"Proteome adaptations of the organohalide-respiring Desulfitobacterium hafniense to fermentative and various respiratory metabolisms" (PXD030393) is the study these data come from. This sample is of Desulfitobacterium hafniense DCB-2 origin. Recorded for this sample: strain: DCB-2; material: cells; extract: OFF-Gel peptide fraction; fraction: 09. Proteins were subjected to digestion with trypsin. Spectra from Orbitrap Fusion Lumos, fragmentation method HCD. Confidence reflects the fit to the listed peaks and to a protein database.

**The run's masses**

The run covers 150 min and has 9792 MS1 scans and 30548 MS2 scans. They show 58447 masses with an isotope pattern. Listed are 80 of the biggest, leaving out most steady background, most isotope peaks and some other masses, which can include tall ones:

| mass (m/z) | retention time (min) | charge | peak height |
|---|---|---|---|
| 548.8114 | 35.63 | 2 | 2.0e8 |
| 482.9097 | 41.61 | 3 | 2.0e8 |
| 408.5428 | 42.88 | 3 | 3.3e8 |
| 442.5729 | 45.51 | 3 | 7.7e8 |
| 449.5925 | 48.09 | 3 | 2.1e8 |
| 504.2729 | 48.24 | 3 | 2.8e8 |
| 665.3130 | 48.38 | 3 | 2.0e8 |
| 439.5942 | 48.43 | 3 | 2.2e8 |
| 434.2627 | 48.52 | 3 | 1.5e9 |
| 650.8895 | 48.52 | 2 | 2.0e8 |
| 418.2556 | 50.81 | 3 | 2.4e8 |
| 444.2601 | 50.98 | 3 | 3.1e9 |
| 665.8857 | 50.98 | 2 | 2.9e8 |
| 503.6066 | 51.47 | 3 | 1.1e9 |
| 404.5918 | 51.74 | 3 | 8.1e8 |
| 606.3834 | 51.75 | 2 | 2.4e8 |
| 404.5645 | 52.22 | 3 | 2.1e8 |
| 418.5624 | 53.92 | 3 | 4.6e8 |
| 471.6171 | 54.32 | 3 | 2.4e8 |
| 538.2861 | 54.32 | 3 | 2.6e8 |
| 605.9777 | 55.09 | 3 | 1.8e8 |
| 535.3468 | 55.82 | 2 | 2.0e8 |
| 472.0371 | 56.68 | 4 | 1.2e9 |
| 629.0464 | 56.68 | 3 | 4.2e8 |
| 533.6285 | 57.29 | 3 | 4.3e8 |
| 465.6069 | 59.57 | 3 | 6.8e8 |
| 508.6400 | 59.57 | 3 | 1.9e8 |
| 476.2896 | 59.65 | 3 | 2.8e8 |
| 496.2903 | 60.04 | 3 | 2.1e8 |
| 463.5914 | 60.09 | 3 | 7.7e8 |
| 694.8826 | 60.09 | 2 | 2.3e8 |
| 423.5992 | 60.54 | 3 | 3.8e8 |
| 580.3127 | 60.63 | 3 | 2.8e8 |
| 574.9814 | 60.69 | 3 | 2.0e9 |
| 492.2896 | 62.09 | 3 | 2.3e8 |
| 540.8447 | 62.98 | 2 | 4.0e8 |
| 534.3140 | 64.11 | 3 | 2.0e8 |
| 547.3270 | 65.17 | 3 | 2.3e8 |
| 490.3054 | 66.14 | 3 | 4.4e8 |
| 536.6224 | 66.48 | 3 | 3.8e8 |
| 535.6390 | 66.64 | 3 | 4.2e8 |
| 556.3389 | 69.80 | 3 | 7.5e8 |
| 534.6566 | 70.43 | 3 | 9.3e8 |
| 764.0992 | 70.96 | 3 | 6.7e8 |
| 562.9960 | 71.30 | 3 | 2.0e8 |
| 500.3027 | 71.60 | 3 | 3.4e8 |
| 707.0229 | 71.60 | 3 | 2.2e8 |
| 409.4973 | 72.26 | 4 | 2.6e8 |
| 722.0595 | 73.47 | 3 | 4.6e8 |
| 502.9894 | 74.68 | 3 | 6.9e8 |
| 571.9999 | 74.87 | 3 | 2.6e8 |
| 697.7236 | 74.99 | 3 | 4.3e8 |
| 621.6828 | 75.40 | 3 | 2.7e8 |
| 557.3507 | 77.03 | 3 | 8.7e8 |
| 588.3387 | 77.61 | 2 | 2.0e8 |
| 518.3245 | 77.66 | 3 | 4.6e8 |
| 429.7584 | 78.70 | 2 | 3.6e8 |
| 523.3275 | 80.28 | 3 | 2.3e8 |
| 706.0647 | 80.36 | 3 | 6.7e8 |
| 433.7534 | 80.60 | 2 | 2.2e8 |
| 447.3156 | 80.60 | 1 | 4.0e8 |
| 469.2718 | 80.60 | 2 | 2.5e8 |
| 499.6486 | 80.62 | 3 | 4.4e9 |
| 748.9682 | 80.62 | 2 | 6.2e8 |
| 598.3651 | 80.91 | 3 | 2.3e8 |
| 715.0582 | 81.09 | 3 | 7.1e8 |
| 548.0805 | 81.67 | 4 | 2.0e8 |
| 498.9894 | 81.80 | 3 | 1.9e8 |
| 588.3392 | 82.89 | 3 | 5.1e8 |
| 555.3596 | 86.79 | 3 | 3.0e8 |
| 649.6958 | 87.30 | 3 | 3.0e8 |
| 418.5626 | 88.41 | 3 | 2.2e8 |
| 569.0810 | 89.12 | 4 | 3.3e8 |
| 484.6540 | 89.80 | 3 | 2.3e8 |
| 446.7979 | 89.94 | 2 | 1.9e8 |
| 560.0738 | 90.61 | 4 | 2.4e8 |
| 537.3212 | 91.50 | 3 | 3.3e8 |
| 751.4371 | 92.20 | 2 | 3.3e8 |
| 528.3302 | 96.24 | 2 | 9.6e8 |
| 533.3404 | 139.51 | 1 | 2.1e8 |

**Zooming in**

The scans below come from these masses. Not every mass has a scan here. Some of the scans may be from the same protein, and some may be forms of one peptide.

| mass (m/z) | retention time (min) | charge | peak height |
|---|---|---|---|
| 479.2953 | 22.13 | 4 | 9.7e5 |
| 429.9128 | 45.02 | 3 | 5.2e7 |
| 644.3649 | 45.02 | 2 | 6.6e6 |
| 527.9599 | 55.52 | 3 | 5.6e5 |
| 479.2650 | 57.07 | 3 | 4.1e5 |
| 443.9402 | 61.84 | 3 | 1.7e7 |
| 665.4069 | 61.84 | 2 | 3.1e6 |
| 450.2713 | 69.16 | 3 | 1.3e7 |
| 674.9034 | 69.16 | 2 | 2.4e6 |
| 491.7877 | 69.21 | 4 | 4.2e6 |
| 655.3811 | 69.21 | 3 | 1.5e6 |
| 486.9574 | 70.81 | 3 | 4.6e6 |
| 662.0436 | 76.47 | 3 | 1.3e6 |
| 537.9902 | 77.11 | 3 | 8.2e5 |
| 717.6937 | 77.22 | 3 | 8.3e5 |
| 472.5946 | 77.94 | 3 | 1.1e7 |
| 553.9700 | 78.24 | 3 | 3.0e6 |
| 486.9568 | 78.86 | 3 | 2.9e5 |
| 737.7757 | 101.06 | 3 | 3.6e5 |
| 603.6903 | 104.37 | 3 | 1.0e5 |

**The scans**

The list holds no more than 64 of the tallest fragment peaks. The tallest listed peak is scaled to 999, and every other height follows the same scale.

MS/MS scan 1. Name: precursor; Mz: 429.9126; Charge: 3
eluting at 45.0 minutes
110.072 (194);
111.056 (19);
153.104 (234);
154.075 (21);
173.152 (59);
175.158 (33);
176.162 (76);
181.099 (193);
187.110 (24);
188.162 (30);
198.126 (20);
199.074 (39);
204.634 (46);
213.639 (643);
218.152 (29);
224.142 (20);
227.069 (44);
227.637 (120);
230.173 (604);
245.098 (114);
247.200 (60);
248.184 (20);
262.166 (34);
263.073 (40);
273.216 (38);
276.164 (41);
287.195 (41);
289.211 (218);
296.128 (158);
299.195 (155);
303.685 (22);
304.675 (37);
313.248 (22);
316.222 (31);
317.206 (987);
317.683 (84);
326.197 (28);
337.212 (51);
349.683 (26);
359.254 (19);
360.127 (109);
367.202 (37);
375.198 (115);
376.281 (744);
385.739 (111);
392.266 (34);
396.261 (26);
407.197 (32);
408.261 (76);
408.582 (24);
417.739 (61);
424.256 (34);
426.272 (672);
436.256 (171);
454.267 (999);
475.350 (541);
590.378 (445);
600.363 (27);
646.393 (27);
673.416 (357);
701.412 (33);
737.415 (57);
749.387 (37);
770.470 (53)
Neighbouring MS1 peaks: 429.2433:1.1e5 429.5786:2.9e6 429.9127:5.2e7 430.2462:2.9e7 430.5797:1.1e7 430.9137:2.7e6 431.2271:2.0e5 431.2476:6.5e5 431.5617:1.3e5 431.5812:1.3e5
Assignments: {"y_1": 376.281, "y_2": 475.350, "y_3": 590.378, "y_4": 737.415, "y_5²⁺": 417.739, "b_1": 317.206, "b_2": 454.267, "b_2²⁺": 227.637, "b_3²⁺": 276.164, "b_4²⁺": 349.683, "b_5²⁺": 407.197, "y_1-NH3": 359.254, "y_4-CH4SO": 673.416, "y_5-CH4SO": 770.470, "y_5-CH4SO²⁺": 385.739, "b_2-H2O": 436.256, "b_5-CH4SO": 749.387, "a_1": 289.211, "a_2": 426.272, "p-CH4SO³⁺": 408.582, "internal PM(ox)": 245.098, "internal M(ox)D": 263.073, "internal PM(ox)D": 360.127, "immonium H": 110.072, "intact tag": 230.173}
Ranked matches:
1. (tmt)-SHPM(ox)DVK(tmt) - almost certain

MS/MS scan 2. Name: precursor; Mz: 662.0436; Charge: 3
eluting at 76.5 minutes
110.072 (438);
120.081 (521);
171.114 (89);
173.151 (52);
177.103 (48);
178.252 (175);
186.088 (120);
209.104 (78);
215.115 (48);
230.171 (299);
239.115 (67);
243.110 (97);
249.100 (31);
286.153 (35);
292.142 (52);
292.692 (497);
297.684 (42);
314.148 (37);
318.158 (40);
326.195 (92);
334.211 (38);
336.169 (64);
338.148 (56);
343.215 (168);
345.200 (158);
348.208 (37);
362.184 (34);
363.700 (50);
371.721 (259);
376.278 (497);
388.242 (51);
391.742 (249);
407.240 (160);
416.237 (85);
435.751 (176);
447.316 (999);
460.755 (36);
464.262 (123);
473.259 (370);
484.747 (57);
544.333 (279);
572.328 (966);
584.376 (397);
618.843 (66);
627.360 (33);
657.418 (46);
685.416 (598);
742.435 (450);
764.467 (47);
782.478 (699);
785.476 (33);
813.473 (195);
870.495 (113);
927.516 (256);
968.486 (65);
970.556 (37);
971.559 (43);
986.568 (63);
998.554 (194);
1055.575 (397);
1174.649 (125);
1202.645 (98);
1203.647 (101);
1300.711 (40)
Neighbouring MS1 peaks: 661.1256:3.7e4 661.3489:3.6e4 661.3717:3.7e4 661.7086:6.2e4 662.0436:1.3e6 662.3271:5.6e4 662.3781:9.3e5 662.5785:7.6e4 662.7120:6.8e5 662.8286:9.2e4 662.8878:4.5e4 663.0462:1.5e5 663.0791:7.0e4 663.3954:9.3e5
Assignments: {"y_1": 376.278, "y_2": 447.316, "y_3": 584.376, "y_3²⁺": 292.692, "y_4²⁺": 343.215, "y_5": 782.478, "y_5²⁺": 391.742, "y_7": 986.568, "b_1": 345.200, "b_2": 416.237, "b_3": 473.259, "b_4": 572.328, "b_5": 685.416, "b_6": 742.435, "b_7": 813.473, "b_8": 870.495, "b_9": 927.516, "b_10": 998.554, "b_11": 1055.575, "b_12": 1202.645, "y_4-H2O²⁺": 334.211, "y_5-H2O": 764.467, "a_2": 388.242, "a_4": 544.333, "a_5": 657.418, "a_7": 785.476, "a_10": 970.556, "a_12": 1174.649, "internal IG": 171.114, "internal GAG": 186.088, "internal HA": 209.104, "internal TH": 239.115, "internal GAGG": 243.110, "internal PTH-H2O": 318.158, "internal PTH": 336.169, "immonium H": 110.072, "immonium F": 120.081, "intact tag": 230.171, "a_10 M+1": 971.559, "b_12 M+1": 1203.647}
Ranked matches:
1. (tmt)-DAGVIGAGGAGFPTHAK(tmt) - almost certain

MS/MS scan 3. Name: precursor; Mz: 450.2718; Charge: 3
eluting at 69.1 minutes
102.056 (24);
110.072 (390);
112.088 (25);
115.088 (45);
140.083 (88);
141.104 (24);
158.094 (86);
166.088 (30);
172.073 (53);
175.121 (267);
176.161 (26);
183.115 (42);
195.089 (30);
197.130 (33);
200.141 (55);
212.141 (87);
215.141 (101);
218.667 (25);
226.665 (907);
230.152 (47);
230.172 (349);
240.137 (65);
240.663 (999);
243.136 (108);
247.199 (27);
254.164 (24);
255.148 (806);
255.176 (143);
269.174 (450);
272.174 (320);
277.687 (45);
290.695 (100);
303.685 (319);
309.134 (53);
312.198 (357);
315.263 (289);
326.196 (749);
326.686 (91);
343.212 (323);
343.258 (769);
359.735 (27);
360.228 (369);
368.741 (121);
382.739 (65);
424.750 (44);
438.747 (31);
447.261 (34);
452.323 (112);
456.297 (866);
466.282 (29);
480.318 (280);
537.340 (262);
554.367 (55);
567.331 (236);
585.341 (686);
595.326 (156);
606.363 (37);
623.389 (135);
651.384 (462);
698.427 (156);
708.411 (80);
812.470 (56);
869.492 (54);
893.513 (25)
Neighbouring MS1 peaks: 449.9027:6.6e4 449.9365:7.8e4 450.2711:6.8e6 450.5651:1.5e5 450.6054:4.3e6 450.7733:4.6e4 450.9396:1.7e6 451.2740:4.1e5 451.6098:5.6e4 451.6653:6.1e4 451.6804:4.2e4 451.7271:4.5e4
Assignments: {"y_1": 175.121, "y_2": 272.174, "y_3": 343.212, "y_4": 456.297, "y_5": 585.341, "y_6": 698.427, "y_7": 812.470, "y_8": 869.492, "b_1": 343.258, "b_2": 480.318, "b_2²⁺": 240.663, "b_3": 537.340, "b_3²⁺": 269.174, "b_4": 651.384, "b_4²⁺": 326.196, "b_5²⁺": 382.739, "b_6": 893.513, "b_6²⁺": 447.261, "y_1-NH3": 158.094, "y_2-H2O": 254.164, "y_2-NH3": 255.148, "y_5-H2O": 567.331, "b_6-NH3²⁺": 438.747, "a_1": 315.263, "a_2": 452.323, "a_4": 623.389, "internal GN": 172.073, "internal HG": 195.089, "internal IE-CO": 215.141, "internal IE": 243.136, "internal HGN": 309.134, "immonium E": 102.056, "immonium H": 110.072, "immonium R-NH3": 112.088, "intact tag": 230.172}
Ranked matches:
1. (tmt)-LHGNIELAPR - almost certain

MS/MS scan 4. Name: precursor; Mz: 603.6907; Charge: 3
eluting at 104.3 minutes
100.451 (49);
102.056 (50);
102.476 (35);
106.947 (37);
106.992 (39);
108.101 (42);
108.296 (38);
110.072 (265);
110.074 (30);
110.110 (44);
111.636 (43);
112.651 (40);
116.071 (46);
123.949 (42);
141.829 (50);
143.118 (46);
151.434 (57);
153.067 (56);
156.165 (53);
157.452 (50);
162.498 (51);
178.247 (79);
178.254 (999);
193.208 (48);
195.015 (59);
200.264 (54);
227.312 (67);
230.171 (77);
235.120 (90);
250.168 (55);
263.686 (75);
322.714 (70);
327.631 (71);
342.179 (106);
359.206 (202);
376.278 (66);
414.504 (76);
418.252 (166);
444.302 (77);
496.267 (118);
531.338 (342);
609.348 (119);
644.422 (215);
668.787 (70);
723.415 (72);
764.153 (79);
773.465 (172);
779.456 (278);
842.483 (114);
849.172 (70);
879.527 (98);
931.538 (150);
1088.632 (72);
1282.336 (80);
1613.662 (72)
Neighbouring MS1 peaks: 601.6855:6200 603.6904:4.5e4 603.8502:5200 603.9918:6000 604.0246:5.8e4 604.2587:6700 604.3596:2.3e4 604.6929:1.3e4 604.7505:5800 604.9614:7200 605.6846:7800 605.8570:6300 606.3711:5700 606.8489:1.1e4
Assignments: {"y_3": 359.206, "y_4": 496.267, "y_5": 609.348, "y_7": 779.456, "b_2": 418.252, "b_3": 531.338, "b_4": 644.422, "b_5": 773.465, "b_7": 931.538, "y_3-NH3": 342.179, "b_6-H2O": 842.483, "immonium E": 102.056, "immonium H": 110.072, "intact tag": 230.171}
Ranked matches:
1. (tmt)-STLLESAVGLIHPSR - almost certain

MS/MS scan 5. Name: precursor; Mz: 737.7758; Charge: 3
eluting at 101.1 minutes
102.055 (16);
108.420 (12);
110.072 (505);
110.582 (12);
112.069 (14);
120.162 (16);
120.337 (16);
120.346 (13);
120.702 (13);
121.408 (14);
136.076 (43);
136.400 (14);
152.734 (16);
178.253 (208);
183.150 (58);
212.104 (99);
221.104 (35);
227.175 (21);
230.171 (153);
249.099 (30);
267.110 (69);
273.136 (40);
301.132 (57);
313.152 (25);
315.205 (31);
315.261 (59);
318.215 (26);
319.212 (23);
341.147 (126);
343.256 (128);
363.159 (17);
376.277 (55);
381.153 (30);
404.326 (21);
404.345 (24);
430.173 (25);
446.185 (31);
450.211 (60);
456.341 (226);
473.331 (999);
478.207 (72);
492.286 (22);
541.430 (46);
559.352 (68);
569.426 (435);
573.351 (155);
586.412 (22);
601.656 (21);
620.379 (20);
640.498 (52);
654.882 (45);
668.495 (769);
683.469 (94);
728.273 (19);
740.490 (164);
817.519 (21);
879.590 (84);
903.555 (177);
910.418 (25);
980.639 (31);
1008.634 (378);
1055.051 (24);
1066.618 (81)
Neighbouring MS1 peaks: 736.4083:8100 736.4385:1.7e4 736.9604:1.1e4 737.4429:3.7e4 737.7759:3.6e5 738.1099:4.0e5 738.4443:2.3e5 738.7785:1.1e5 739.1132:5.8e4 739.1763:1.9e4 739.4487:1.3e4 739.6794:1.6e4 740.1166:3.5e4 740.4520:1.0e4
Assignments: {"y_1": 376.277, "y_2": 473.331, "y_3": 586.412, "y_4": 683.469, "y_5": 740.490, "y_6": 903.555, "y_7": 1066.618, "b_1": 343.256, "b_2": 456.341, "b_3": 569.426, "b_4": 668.495, "b_6": 879.590, "b_7": 1008.634, "b_8²⁺": 573.351, "b_9²⁺": 654.882, "a_1": 315.261, "a_3": 541.430, "a_4": 640.498, "a_7": 980.639, "internal PN": 212.104, "internal IL": 227.175, "internal EH-H2O": 249.099, "internal EH": 267.110, "internal HY-CO": 273.136, "internal HY": 301.132, "internal PNE": 341.147, "internal NEH": 381.153, "internal EHY": 430.173, "internal PNEH": 478.207, "immonium E": 102.055, "immonium H": 110.072, "immonium Y": 136.076, "intact tag": 230.171}
Ranked matches:
1. (tmt)-LILVPNEHYYGPIPK(tmt) - almost certain

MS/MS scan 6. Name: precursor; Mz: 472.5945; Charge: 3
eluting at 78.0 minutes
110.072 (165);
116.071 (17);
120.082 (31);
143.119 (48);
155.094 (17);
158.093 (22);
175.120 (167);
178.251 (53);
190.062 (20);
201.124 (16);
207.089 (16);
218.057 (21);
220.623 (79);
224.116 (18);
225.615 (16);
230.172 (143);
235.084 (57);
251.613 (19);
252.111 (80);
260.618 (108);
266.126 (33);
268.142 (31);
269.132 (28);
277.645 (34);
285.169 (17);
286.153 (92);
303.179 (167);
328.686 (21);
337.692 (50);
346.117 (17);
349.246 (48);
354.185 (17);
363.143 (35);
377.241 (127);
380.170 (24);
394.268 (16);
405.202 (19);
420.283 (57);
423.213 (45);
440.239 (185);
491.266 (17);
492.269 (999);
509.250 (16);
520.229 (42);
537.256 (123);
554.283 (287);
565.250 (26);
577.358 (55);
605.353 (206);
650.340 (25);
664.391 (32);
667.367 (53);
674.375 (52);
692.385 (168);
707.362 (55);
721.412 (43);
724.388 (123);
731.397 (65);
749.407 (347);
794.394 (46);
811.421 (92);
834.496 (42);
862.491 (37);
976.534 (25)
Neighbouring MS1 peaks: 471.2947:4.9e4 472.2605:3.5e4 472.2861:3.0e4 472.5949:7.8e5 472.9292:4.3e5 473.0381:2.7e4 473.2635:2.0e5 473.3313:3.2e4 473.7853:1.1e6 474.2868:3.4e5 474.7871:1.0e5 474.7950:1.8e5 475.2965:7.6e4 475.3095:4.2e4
Assignments: {"y_1": 175.120, "y_2": 303.179, "y_3": 440.239, "y_3²⁺": 220.623, "y_4": 554.283, "y_4²⁺": 277.645, "y_5": 667.367, "y_6": 724.388, "y_7": 811.421, "b_1": 377.241, "b_2": 492.269, "b_3": 605.353, "b_4": 692.385, "b_5": 749.407, "b_6": 862.491, "b_7": 976.534, "y_1-NH3": 158.093, "y_2-H2O": 285.169, "y_2-NH3": 286.153, "y_3-NH3": 423.213, "y_4-NH3": 537.256, "y_4-NH3²⁺": 269.132, "y_5-NH3": 650.340, "y_6-NH3": 707.362, "y_6-NH3²⁺": 354.185, "y_7-NH3": 794.394, "b_4-H2O": 674.375, "b_5-H2O": 731.397, "a_1": 349.246, "a_3": 577.358, "a_4": 664.391, "a_5": 721.412, "a_6": 834.496, "internal LS": 201.124, "internal NH-CO": 224.116, "internal NH": 252.111, "internal HQ": 266.126, "internal NHQ": 380.170, "immonium H": 110.072, "immonium F": 120.082, "intact tag": 230.172}
Ranked matches:
1. (tmt)-FDLSGLNHQR - almost certain

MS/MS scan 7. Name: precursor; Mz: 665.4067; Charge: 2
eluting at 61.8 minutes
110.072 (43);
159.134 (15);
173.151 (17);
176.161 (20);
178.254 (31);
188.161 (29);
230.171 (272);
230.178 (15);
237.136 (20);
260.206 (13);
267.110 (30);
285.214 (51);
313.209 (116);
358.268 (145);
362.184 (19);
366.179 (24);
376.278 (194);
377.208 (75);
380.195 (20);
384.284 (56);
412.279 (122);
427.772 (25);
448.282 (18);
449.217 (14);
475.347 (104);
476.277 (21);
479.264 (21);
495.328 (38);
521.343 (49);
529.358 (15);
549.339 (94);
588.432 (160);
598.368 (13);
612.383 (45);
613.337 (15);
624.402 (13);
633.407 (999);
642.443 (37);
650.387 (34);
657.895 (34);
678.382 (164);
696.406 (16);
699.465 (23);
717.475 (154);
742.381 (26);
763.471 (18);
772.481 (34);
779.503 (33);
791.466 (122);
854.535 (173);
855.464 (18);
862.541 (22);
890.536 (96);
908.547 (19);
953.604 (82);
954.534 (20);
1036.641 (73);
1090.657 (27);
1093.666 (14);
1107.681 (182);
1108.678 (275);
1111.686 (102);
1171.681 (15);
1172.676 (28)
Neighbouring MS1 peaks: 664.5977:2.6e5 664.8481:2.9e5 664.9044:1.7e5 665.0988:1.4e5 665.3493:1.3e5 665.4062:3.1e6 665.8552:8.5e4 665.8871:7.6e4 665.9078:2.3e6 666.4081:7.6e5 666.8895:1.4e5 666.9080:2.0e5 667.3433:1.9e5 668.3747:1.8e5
Assignments: {"y_1": 376.278, "y_2": 475.347, "y_3": 588.432, "y_4": 717.475, "y_5": 854.535, "y_5²⁺": 427.772, "y_6": 953.604, "b_1": 377.208, "b_2": 476.277, "b_3": 613.337, "b_4": 742.381, "b_5": 855.464, "b_6": 954.534, "y_1-H2O": 358.268, "y_4-H2O": 699.465, "b_2-CH4SO": 412.279, "b_3-CH4SO": 549.339, "b_4-CH4SO": 678.382, "b_5-CH4SO": 791.466, "b_6-CH4SO": 890.536, "a_2": 448.282, "p-CH4SO²⁺": 633.407, "internal HEL-H2O": 362.184, "internal VHE": 366.179, "internal HEL": 380.195, "internal VHEL": 479.264, "immonium H": 110.072, "intact tag": 230.171}
Ranked matches:
1. (tmt)-M(ox)VHELVK(tmt) - almost certain

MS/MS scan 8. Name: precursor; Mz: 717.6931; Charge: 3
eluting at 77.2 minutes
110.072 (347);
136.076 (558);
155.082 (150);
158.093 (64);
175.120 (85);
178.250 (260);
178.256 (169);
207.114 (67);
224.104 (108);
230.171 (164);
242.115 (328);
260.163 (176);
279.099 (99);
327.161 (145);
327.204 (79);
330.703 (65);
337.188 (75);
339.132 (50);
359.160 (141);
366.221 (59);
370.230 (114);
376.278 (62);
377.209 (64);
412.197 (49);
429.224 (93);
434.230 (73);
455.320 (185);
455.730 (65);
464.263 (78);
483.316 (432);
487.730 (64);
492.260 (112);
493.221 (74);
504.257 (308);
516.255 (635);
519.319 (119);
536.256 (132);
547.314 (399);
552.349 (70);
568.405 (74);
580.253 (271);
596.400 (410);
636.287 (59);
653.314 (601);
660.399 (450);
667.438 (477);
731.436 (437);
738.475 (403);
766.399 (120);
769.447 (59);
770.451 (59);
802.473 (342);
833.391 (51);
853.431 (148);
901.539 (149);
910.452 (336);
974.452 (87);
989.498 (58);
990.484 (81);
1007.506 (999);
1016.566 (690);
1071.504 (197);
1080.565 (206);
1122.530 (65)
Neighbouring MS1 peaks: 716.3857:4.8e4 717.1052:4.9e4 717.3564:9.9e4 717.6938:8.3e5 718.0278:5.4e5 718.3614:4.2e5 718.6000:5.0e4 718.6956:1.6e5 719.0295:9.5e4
Assignments: {"y_1": 175.120, "y_4": 493.221, "y_5": 580.253, "y_6²⁺": 359.160, "y_9": 974.452, "y_9²⁺": 487.730, "y_10": 1071.504, "y_10²⁺": 536.256, "b_1": 377.209, "b_2": 434.230, "b_3": 547.314, "b_4": 660.399, "b_5": 731.436, "b_6": 802.473, "b_8": 1080.565, "y_1-NH3": 158.093, "y_4-CH4SO": 429.224, "y_5-CH4SO": 516.255, "y_6-CH4SO": 653.314, "y_6-CH4SO²⁺": 327.161, "y_7-CH4SO": 766.399, "y_8-CH4SO": 853.431, "y_9-CH4SO": 910.452, "y_9-CH4SO²⁺": 455.730, "y_10-CH4SO": 1007.506, "y_10-CH4SO²⁺": 504.257, "y_11-CH4SO": 1122.530, "b_2-CH4SO": 370.230, "b_3-CH4SO": 483.316, "b_4-CH4SO": 596.400, "b_5-CH4SO": 667.438, "b_6-CH4SO": 738.475, "b_7-CH4SO": 901.539, "b_8-CH4SO": 1016.566, "a_3": 519.319, "internal PGS-H2O": 224.104, "internal PGS": 242.115, "internal PGSLH": 492.260, "immonium H": 110.072, "immonium Y": 136.076, "intact tag": 230.171}
Ranked matches:
1. (tmt)-M(ox)GIIAAYDPGSLHSNM(ox)GR - almost certain

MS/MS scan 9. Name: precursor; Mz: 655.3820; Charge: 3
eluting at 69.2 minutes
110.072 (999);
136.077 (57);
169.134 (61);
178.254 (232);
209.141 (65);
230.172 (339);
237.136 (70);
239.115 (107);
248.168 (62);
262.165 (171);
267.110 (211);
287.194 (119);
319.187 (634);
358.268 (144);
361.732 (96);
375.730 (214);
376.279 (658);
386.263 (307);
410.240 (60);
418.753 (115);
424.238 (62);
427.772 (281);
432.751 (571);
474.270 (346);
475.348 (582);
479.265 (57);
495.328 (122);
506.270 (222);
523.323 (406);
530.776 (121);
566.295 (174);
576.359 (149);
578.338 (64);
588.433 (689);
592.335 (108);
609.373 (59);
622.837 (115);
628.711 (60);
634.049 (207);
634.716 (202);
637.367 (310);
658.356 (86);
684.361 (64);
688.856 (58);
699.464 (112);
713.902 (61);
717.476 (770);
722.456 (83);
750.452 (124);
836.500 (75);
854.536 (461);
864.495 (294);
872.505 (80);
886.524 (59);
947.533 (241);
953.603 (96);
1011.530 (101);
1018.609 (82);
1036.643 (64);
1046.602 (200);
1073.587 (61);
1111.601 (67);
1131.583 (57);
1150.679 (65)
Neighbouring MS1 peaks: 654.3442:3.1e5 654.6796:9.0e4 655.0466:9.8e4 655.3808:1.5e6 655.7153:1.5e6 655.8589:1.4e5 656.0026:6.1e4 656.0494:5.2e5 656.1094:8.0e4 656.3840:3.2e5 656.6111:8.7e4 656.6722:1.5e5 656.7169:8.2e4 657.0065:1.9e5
Relative to scan 7, this peptide measures about 634.33 Da heavier. Recurring here: that scan's y_1, y_2, y_3, y_4, y_5, y_5²⁺ and y_6. Shifted by that mass: that scan's b_1 to 1011.530 (b_7 here).
Assignments: {"y_1": 376.279, "y_2": 475.348, "y_3": 588.433, "y_4": 717.476, "y_5": 854.536, "y_5²⁺": 427.772, "y_6": 953.603, "b_1": 287.194, "b_2": 386.263, "b_3": 523.323, "b_3²⁺": 262.165, "b_4": 637.367, "b_4²⁺": 319.187, "b_5": 750.452, "b_5²⁺": 375.730, "b_6": 864.495, "b_6²⁺": 432.751, "b_7": 1011.530, "b_7²⁺": 506.270, "b_10²⁺": 688.856, "y_4-H2O": 699.464, "y_7-CH4SO": 1036.643, "y_8-CH4SO": 1150.679, "b_6-NH3²⁺": 424.238, "b_7-CH4SO": 947.533, "b_8-CH4SO": 1046.602, "a_2": 358.268, "a_3": 495.328, "a_4": 609.373, "a_5": 722.456, "a_6": 836.500, "p-CH4SO³⁺": 634.049, "internal VH-CO": 209.141, "internal VH": 237.136, "internal HE-CO": 239.115, "internal HE": 267.110, "internal VHEL": 479.265, "immonium H": 110.072, "intact tag": 230.172}
Ranked matches:
1. (tmt)-GVHNLNM(ox)VHELVK(tmt) - almost certain

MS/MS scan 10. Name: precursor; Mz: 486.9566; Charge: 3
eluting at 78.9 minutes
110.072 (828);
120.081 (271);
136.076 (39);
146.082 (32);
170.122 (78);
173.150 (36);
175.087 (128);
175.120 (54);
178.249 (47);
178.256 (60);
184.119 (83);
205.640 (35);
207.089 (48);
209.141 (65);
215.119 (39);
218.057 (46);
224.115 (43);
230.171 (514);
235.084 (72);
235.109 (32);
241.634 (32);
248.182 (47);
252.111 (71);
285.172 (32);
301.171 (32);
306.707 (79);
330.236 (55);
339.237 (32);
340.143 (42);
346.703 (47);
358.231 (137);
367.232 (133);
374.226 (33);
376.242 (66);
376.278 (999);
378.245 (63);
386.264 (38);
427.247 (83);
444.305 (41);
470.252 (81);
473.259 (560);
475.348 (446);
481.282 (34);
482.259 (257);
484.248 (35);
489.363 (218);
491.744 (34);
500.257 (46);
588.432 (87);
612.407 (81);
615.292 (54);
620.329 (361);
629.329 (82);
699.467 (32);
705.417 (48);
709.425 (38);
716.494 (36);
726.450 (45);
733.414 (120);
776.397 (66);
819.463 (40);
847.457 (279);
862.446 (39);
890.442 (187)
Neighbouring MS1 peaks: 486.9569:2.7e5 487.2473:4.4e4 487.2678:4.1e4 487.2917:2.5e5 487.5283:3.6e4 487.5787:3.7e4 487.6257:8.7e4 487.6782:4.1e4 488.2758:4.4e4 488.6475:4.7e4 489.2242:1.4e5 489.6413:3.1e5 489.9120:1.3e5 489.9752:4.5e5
Assignments: {"y_1": 376.278, "y_2": 475.348, "y_3": 612.407, "y_3²⁺": 306.707, "y_4": 726.450, "b_1": 358.231, "b_2": 473.259, "b_3": 620.329, "b_4": 733.414, "b_5": 847.457, "y_4-NH3": 709.425, "b_6-NH3²⁺": 484.248, "a_1": 330.236, "a_4": 705.417, "a_5": 819.463, "p-NH3³⁺": 481.282, "internal NH-CO": 224.115, "internal NH": 252.111, "immonium H": 110.072, "immonium F": 120.081, "intact tag": 230.171}
Ranked matches:
1. (tmt)-QN(deam)FLNHVK(tmt) - almost certain

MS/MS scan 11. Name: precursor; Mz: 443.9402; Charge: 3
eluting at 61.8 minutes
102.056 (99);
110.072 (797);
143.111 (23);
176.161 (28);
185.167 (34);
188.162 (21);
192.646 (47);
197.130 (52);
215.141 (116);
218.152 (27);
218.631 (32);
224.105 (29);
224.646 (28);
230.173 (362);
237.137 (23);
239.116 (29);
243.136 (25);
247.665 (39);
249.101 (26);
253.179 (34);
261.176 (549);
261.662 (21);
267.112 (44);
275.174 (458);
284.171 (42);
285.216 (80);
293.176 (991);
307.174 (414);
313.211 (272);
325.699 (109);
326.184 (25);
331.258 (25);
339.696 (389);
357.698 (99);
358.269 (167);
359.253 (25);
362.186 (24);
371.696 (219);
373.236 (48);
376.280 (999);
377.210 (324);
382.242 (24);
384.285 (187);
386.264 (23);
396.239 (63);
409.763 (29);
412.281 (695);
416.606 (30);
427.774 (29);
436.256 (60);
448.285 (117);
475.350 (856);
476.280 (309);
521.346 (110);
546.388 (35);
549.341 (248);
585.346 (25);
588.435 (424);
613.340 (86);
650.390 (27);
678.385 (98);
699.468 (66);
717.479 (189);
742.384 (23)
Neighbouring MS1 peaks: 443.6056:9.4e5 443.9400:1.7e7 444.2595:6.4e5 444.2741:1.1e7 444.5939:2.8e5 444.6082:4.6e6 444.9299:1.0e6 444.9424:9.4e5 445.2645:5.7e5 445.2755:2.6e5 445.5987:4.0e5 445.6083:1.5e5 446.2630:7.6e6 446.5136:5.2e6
The same neutral mass as scan 7, in a different charge state and at about the same time. Recurring here: scan 7's b_2, b_3, b_4, y_1, y_2, y_3, y_4 and y_5²⁺.
Assignments: {"y_1": 376.280, "y_2": 475.350, "y_3": 588.435, "y_4": 717.479, "y_5²⁺": 427.774, "b_1": 377.210, "b_2": 476.280, "b_3": 613.340, "b_3²⁺": 307.174, "b_4": 742.384, "b_4²⁺": 371.696, "y_1-H2O": 358.269, "y_1-NH3": 359.253, "y_4-H2O": 699.468, "b_2-CH4SO": 412.281, "b_3-CH4SO": 549.341, "b_4-CH4SO": 678.385, "a_2": 448.285, "a_3": 585.346, "internal EL-CO": 215.141, "internal VH": 237.137, "internal HE-CO": 239.116, "internal EL": 243.136, "internal HE-H2O": 249.101, "internal HE": 267.112, "immonium E": 102.056, "immonium H": 110.072, "intact tag": 230.173}
Ranked matches:
1. (tmt)-M(ox)VHELVK(tmt) - almost certain

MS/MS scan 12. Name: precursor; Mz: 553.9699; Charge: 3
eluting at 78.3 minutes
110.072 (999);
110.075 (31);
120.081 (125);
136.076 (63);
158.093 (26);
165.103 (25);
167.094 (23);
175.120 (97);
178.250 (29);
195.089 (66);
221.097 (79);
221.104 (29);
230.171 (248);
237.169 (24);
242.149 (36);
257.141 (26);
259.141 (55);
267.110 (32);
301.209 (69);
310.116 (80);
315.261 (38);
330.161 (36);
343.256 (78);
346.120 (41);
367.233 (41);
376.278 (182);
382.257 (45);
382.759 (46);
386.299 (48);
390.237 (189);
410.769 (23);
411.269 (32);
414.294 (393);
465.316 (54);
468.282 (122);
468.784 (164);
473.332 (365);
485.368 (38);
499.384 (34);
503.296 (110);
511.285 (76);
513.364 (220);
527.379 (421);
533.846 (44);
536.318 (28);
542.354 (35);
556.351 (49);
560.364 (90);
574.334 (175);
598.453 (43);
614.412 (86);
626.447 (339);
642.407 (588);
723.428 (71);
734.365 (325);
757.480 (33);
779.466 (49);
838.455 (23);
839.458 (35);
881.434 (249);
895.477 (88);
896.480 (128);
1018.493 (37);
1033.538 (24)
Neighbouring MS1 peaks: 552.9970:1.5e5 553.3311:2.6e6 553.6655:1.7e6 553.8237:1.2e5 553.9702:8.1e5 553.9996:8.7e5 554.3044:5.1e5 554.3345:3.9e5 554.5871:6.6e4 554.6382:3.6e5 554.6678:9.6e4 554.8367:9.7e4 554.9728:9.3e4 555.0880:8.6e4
Assignments: {"y_1": 175.120, "y_5": 503.296, "y_6": 574.334, "y_7": 734.365, "y_8": 881.434, "y_9": 1018.493, "b_1": 301.209, "b_2": 414.294, "b_3": 513.364, "b_4": 642.407, "b_5": 779.466, "b_5²⁺": 390.237, "y_1-NH3": 158.093, "y_2-NH3": 259.141, "a_2": 386.299, "a_3": 485.368, "a_4": 614.412, "internal EH": 267.110, "internal C(cam)AGG": 346.120, "immonium H": 110.072, "immonium F": 120.081, "intact tag": 230.171}
Ranked matches:
1. (tmt)-ALVEHFC(cam)AGGITR - almost certain

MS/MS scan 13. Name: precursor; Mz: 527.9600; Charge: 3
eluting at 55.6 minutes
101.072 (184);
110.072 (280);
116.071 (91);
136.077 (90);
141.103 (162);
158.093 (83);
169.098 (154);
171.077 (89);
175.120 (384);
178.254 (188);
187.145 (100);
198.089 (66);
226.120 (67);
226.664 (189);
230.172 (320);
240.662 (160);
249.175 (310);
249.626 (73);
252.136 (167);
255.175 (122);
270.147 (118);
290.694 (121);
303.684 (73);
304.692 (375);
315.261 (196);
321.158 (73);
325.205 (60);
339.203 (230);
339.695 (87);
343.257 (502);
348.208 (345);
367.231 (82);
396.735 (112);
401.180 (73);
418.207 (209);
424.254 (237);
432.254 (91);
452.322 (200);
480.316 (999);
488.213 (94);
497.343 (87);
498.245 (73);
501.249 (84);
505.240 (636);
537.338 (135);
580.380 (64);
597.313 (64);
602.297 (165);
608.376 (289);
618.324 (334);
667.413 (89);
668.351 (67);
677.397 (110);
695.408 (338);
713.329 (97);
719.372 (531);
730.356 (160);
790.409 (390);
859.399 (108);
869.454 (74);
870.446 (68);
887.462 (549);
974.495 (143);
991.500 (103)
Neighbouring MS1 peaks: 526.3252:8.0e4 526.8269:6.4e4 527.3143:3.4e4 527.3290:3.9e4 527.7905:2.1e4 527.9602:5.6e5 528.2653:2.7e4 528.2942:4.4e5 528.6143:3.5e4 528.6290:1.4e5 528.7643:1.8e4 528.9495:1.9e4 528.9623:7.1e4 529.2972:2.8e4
Assignments: {"y_1": 175.120, "y_4": 418.207, "y_5": 505.240, "y_6": 618.324, "y_7": 719.372, "y_8": 790.409, "y_9": 887.462, "y_10": 974.495, "b_1": 343.257, "b_2": 480.316, "b_2²⁺": 240.662, "b_3": 608.376, "b_3²⁺": 304.692, "b_4": 695.408, "b_4²⁺": 348.208, "b_5²⁺": 396.735, "b_6²⁺": 432.254, "y_1-NH3": 158.093, "y_4-NH3": 401.180, "y_5-NH3": 488.213, "y_9-H2O": 869.454, "b_4-H2O": 677.397, "b_4-H2O²⁺": 339.203, "b_4-NH3²⁺": 339.695, "a_1": 315.261, "a_2": 452.322, "a_3": 580.380, "a_4": 667.413, "internal PA-CO": 141.103, "internal PA": 169.098, "internal PAT-H2O": 252.136, "internal PAT": 270.147, "immonium Q": 101.072, "immonium H": 110.072, "intact tag": 230.172}
Ranked matches:
1. (tmt)-LHQSPATLSGGER - almost certain

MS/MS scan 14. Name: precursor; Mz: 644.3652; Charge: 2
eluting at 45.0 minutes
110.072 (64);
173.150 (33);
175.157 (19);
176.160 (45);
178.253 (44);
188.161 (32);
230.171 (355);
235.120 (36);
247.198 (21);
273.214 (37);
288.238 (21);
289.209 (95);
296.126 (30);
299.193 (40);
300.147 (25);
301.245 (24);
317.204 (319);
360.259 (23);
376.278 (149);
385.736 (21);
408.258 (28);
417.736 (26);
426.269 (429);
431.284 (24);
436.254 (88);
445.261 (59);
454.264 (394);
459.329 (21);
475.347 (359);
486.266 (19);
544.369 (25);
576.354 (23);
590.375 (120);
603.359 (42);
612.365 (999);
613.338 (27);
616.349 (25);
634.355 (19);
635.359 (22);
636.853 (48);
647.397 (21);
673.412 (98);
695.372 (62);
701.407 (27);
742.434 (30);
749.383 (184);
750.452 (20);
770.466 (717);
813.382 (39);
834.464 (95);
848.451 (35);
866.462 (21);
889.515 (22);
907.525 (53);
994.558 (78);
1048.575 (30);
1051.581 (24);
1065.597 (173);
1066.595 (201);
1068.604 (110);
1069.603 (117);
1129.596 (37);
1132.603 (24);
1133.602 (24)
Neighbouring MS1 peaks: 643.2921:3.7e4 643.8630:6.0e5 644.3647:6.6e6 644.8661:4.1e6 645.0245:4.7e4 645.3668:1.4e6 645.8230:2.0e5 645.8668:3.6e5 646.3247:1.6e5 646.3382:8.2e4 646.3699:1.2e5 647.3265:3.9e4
The same neutral mass as scan 1, in a different charge state and at about the same time. The peaks in common include scan 1's b_1, b_2, y_1, y_2, y_3 and y_5²⁺.
Assignments: {"y_1": 376.278, "y_2": 475.347, "y_3": 590.375, "y_5": 834.464, "y_5²⁺": 417.736, "y_6²⁺": 486.266, "b_1": 317.204, "b_2": 454.264, "b_5": 813.382, "y_4-CH4SO": 673.412, "y_5-CH4SO": 770.466, "y_5-CH4SO²⁺": 385.736, "y_6-CH4SO": 907.525, "b_2-H2O": 436.254, "b_4-CH4SO": 634.355, "b_5-CH4SO": 749.383, "b_6-CH4SO": 848.451, "a_1": 289.209, "a_2": 426.269, "p-CH4SO²⁺": 612.365, "p-H2O²⁺": 635.359, "immonium H": 110.072, "intact tag": 230.171}
Ranked matches:
1. (tmt)-SHPM(ox)DVK(tmt) - almost certain

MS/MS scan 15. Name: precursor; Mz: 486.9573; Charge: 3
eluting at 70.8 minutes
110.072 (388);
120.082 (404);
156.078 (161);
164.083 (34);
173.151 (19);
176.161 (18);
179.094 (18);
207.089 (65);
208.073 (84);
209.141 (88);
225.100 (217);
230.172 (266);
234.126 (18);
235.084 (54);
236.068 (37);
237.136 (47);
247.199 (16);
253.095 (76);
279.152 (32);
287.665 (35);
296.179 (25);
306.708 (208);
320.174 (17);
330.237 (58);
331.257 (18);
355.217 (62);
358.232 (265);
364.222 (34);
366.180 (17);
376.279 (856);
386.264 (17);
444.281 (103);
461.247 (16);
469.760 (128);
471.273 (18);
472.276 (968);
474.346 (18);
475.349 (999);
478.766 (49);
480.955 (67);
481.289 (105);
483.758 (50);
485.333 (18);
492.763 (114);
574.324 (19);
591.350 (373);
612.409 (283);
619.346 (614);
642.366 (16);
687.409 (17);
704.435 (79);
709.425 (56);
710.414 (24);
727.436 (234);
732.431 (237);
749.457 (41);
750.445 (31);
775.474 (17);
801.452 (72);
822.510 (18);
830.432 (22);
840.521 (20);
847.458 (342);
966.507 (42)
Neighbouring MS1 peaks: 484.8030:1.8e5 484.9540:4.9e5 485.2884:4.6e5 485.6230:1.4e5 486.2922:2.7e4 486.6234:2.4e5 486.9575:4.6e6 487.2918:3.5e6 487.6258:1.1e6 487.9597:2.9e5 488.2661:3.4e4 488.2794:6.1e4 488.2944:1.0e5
Same precursor as scan 10, but 8 min earlier. A modification may sit on another residue here, which would move the fragments between the two sites. Recurring here: scan 10's b_1, b_5, y_1, y_2, y_3 and y_3²⁺.
Assignments: {"y_1": 376.279, "y_2": 475.349, "y_3": 612.409, "y_3²⁺": 306.708, "y_4": 727.436, "y_4²⁺": 364.222, "y_5": 840.521, "b_1": 358.232, "b_2": 472.276, "b_3": 619.346, "b_4": 732.431, "b_5": 847.458, "b_6²⁺": 492.763, "y_4-H2O": 709.425, "y_4-NH3": 710.414, "b_5-NH3": 830.432, "b_6-H2O": 966.507, "b_6-H2O²⁺": 483.758, "a_1": 330.237, "a_2": 444.281, "a_3": 591.350, "a_4": 704.435, "p-H2O³⁺": 480.955, "internal HV-CO": 209.141, "internal N(deam)H-CO": 225.100, "internal HV": 237.136, "internal N(deam)H": 253.095, "internal LN(deam)H": 366.180, "immonium H": 110.072, "immonium F": 120.082, "intact tag": 230.172, "p-H2O³⁺ M+1": 481.289}
Ranked matches:
1. (tmt)-QNFLN(deam)HVK(tmt) - almost certain

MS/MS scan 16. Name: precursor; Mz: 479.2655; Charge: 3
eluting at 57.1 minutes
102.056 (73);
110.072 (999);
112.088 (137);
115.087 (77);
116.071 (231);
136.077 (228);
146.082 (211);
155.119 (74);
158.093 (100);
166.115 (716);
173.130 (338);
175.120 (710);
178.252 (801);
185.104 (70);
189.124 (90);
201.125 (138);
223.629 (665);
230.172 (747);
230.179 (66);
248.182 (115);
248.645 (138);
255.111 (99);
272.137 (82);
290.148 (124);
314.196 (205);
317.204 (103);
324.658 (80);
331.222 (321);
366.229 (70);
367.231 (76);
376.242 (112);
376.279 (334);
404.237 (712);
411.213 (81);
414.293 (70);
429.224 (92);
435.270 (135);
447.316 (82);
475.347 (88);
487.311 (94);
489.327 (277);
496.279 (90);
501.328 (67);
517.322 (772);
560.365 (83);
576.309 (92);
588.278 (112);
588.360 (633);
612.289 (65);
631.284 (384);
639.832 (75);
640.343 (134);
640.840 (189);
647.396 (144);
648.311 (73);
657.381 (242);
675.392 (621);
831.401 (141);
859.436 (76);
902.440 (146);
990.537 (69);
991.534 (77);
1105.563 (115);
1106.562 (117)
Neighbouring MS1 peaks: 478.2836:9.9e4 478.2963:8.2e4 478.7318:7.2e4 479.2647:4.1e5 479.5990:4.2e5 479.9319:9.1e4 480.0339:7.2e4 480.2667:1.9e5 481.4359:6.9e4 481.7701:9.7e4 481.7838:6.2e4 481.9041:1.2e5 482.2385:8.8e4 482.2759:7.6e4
Assignments: {"y_1": 175.120, "y_2": 331.222, "y_2²⁺": 166.115, "y_3²⁺": 223.629, "y_5": 648.311, "y_5²⁺": 324.658, "b_1": 317.204, "b_2": 404.237, "b_3": 517.322, "b_4": 588.360, "b_5": 675.392, "b_8": 990.537, "b_9": 1105.563, "y_1-NH3": 158.093, "y_2-NH3": 314.196, "y_3-NH3": 429.224, "y_4-H2O²⁺": 272.137, "y_5-NH3": 631.284, "y_7-NH3": 831.401, "y_8-NH3": 902.440, "b_5-H2O": 657.381, "a_2": 376.242, "a_3": 489.327, "a_4": 560.365, "a_5": 647.396, "internal SI-CO": 173.130, "internal SI": 201.125, "immonium R-NH3": 112.088, "intact tag": 230.172, "b_8 M+1": 991.534, "b_9 M+1": 1106.562}
Ranked matches:
1. (tmt)-SSIASISDDRR - almost certain

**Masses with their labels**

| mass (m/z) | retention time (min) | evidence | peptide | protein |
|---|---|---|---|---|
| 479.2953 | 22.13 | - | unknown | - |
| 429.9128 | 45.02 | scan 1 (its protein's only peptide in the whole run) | (tmt)-SHPM(ox)DVK(tmt) | Peptidase M42 family protein (B8FX71) (rests on one peptide) |
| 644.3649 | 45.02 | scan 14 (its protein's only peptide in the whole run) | (tmt)-SHPM(ox)DVK(tmt) | Peptidase M42 family protein (B8FX71) (rests on one peptide) |
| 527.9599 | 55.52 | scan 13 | (tmt)-LHQSPATLSGGER | ABC transporter related (B8FYH2) |
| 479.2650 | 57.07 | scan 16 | (tmt)-SSIASISDDRR | L-lactate permease (B8FPJ2) |
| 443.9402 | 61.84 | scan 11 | (tmt)-M(ox)VHELVK(tmt) | 4Fe-4S ferredoxin iron-sulfur binding domain protein (B8FRA8) |
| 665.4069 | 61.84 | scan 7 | (tmt)-M(ox)VHELVK(tmt) | 4Fe-4S ferredoxin iron-sulfur binding domain protein (B8FRA8) |
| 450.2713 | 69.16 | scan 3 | (tmt)-LHGNIELAPR | hisG |
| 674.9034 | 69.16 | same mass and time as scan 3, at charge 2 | (tmt)-LHGNIELAPR | hisG |
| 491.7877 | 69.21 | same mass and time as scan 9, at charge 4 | (tmt)-GVHNLNM(ox)VHELVK(tmt) | 4Fe-4S ferredoxin iron-sulfur binding domain protein (B8FRA8) |
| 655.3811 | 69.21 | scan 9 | (tmt)-GVHNLNM(ox)VHELVK(tmt) | 4Fe-4S ferredoxin iron-sulfur binding domain protein (B8FRA8) |
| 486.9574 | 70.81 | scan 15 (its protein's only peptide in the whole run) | (tmt)-QNFLN(deam)HVK(tmt) | Thioredoxin-disulfide reductase (B8FU89) (rests on one peptide) |
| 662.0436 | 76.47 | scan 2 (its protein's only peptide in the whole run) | (tmt)-DAGVIGAGGAGFPTHAK(tmt) | Respiratory-chain NADH dehydrogenase domain 51 kDa subunit (B8G0F4) (rests on one peptide) |
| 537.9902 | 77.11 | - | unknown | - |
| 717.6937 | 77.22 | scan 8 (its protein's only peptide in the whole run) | (tmt)-M(ox)GIIAAYDPGSLHSNM(ox)GR | Triosephosphate isomerase (B8FW49) (rests on one peptide) |
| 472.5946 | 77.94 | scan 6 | (tmt)-FDLSGLNHQR | hisG |
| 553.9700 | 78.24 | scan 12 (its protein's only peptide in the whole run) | (tmt)-ALVEHFC(cam)AGGITR | Formate dehydrogenase, alpha subunit (B8FUK6) (rests on one peptide) |
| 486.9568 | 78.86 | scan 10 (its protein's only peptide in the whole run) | (tmt)-QN(deam)FLNHVK(tmt) | Thioredoxin-disulfide reductase (B8FU89) (rests on one peptide) |
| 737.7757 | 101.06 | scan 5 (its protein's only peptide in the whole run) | (tmt)-LILVPNEHYYGPIPK(tmt) | Extracellular solute-binding protein family 5 (B8FV68) (rests on one peptide) |
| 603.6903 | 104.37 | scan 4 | (tmt)-STLLESAVGLIHPSR | ABC transporter related (B8FYH2) |

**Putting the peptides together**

- Scans 3 and 6: 2 peptides of ATP phosphoribosyltransferase (hisG, B8FP18). These scans cover residues 116-125 and 150-159 of its 223 residues.
- Scans 4 and 13: 2 peptides of ABC transporter related (Dhaf_0999, B8FYH2). These scans cover residues 127-139 and 303-317 of its 495 residues.
- Scans 7, 9 and 11: 2 peptides of 4Fe-4S ferredoxin iron-sulfur binding domain protein (Dhaf_1983, B8FRA8). These scans cover residues 198-210 of its 291 residues.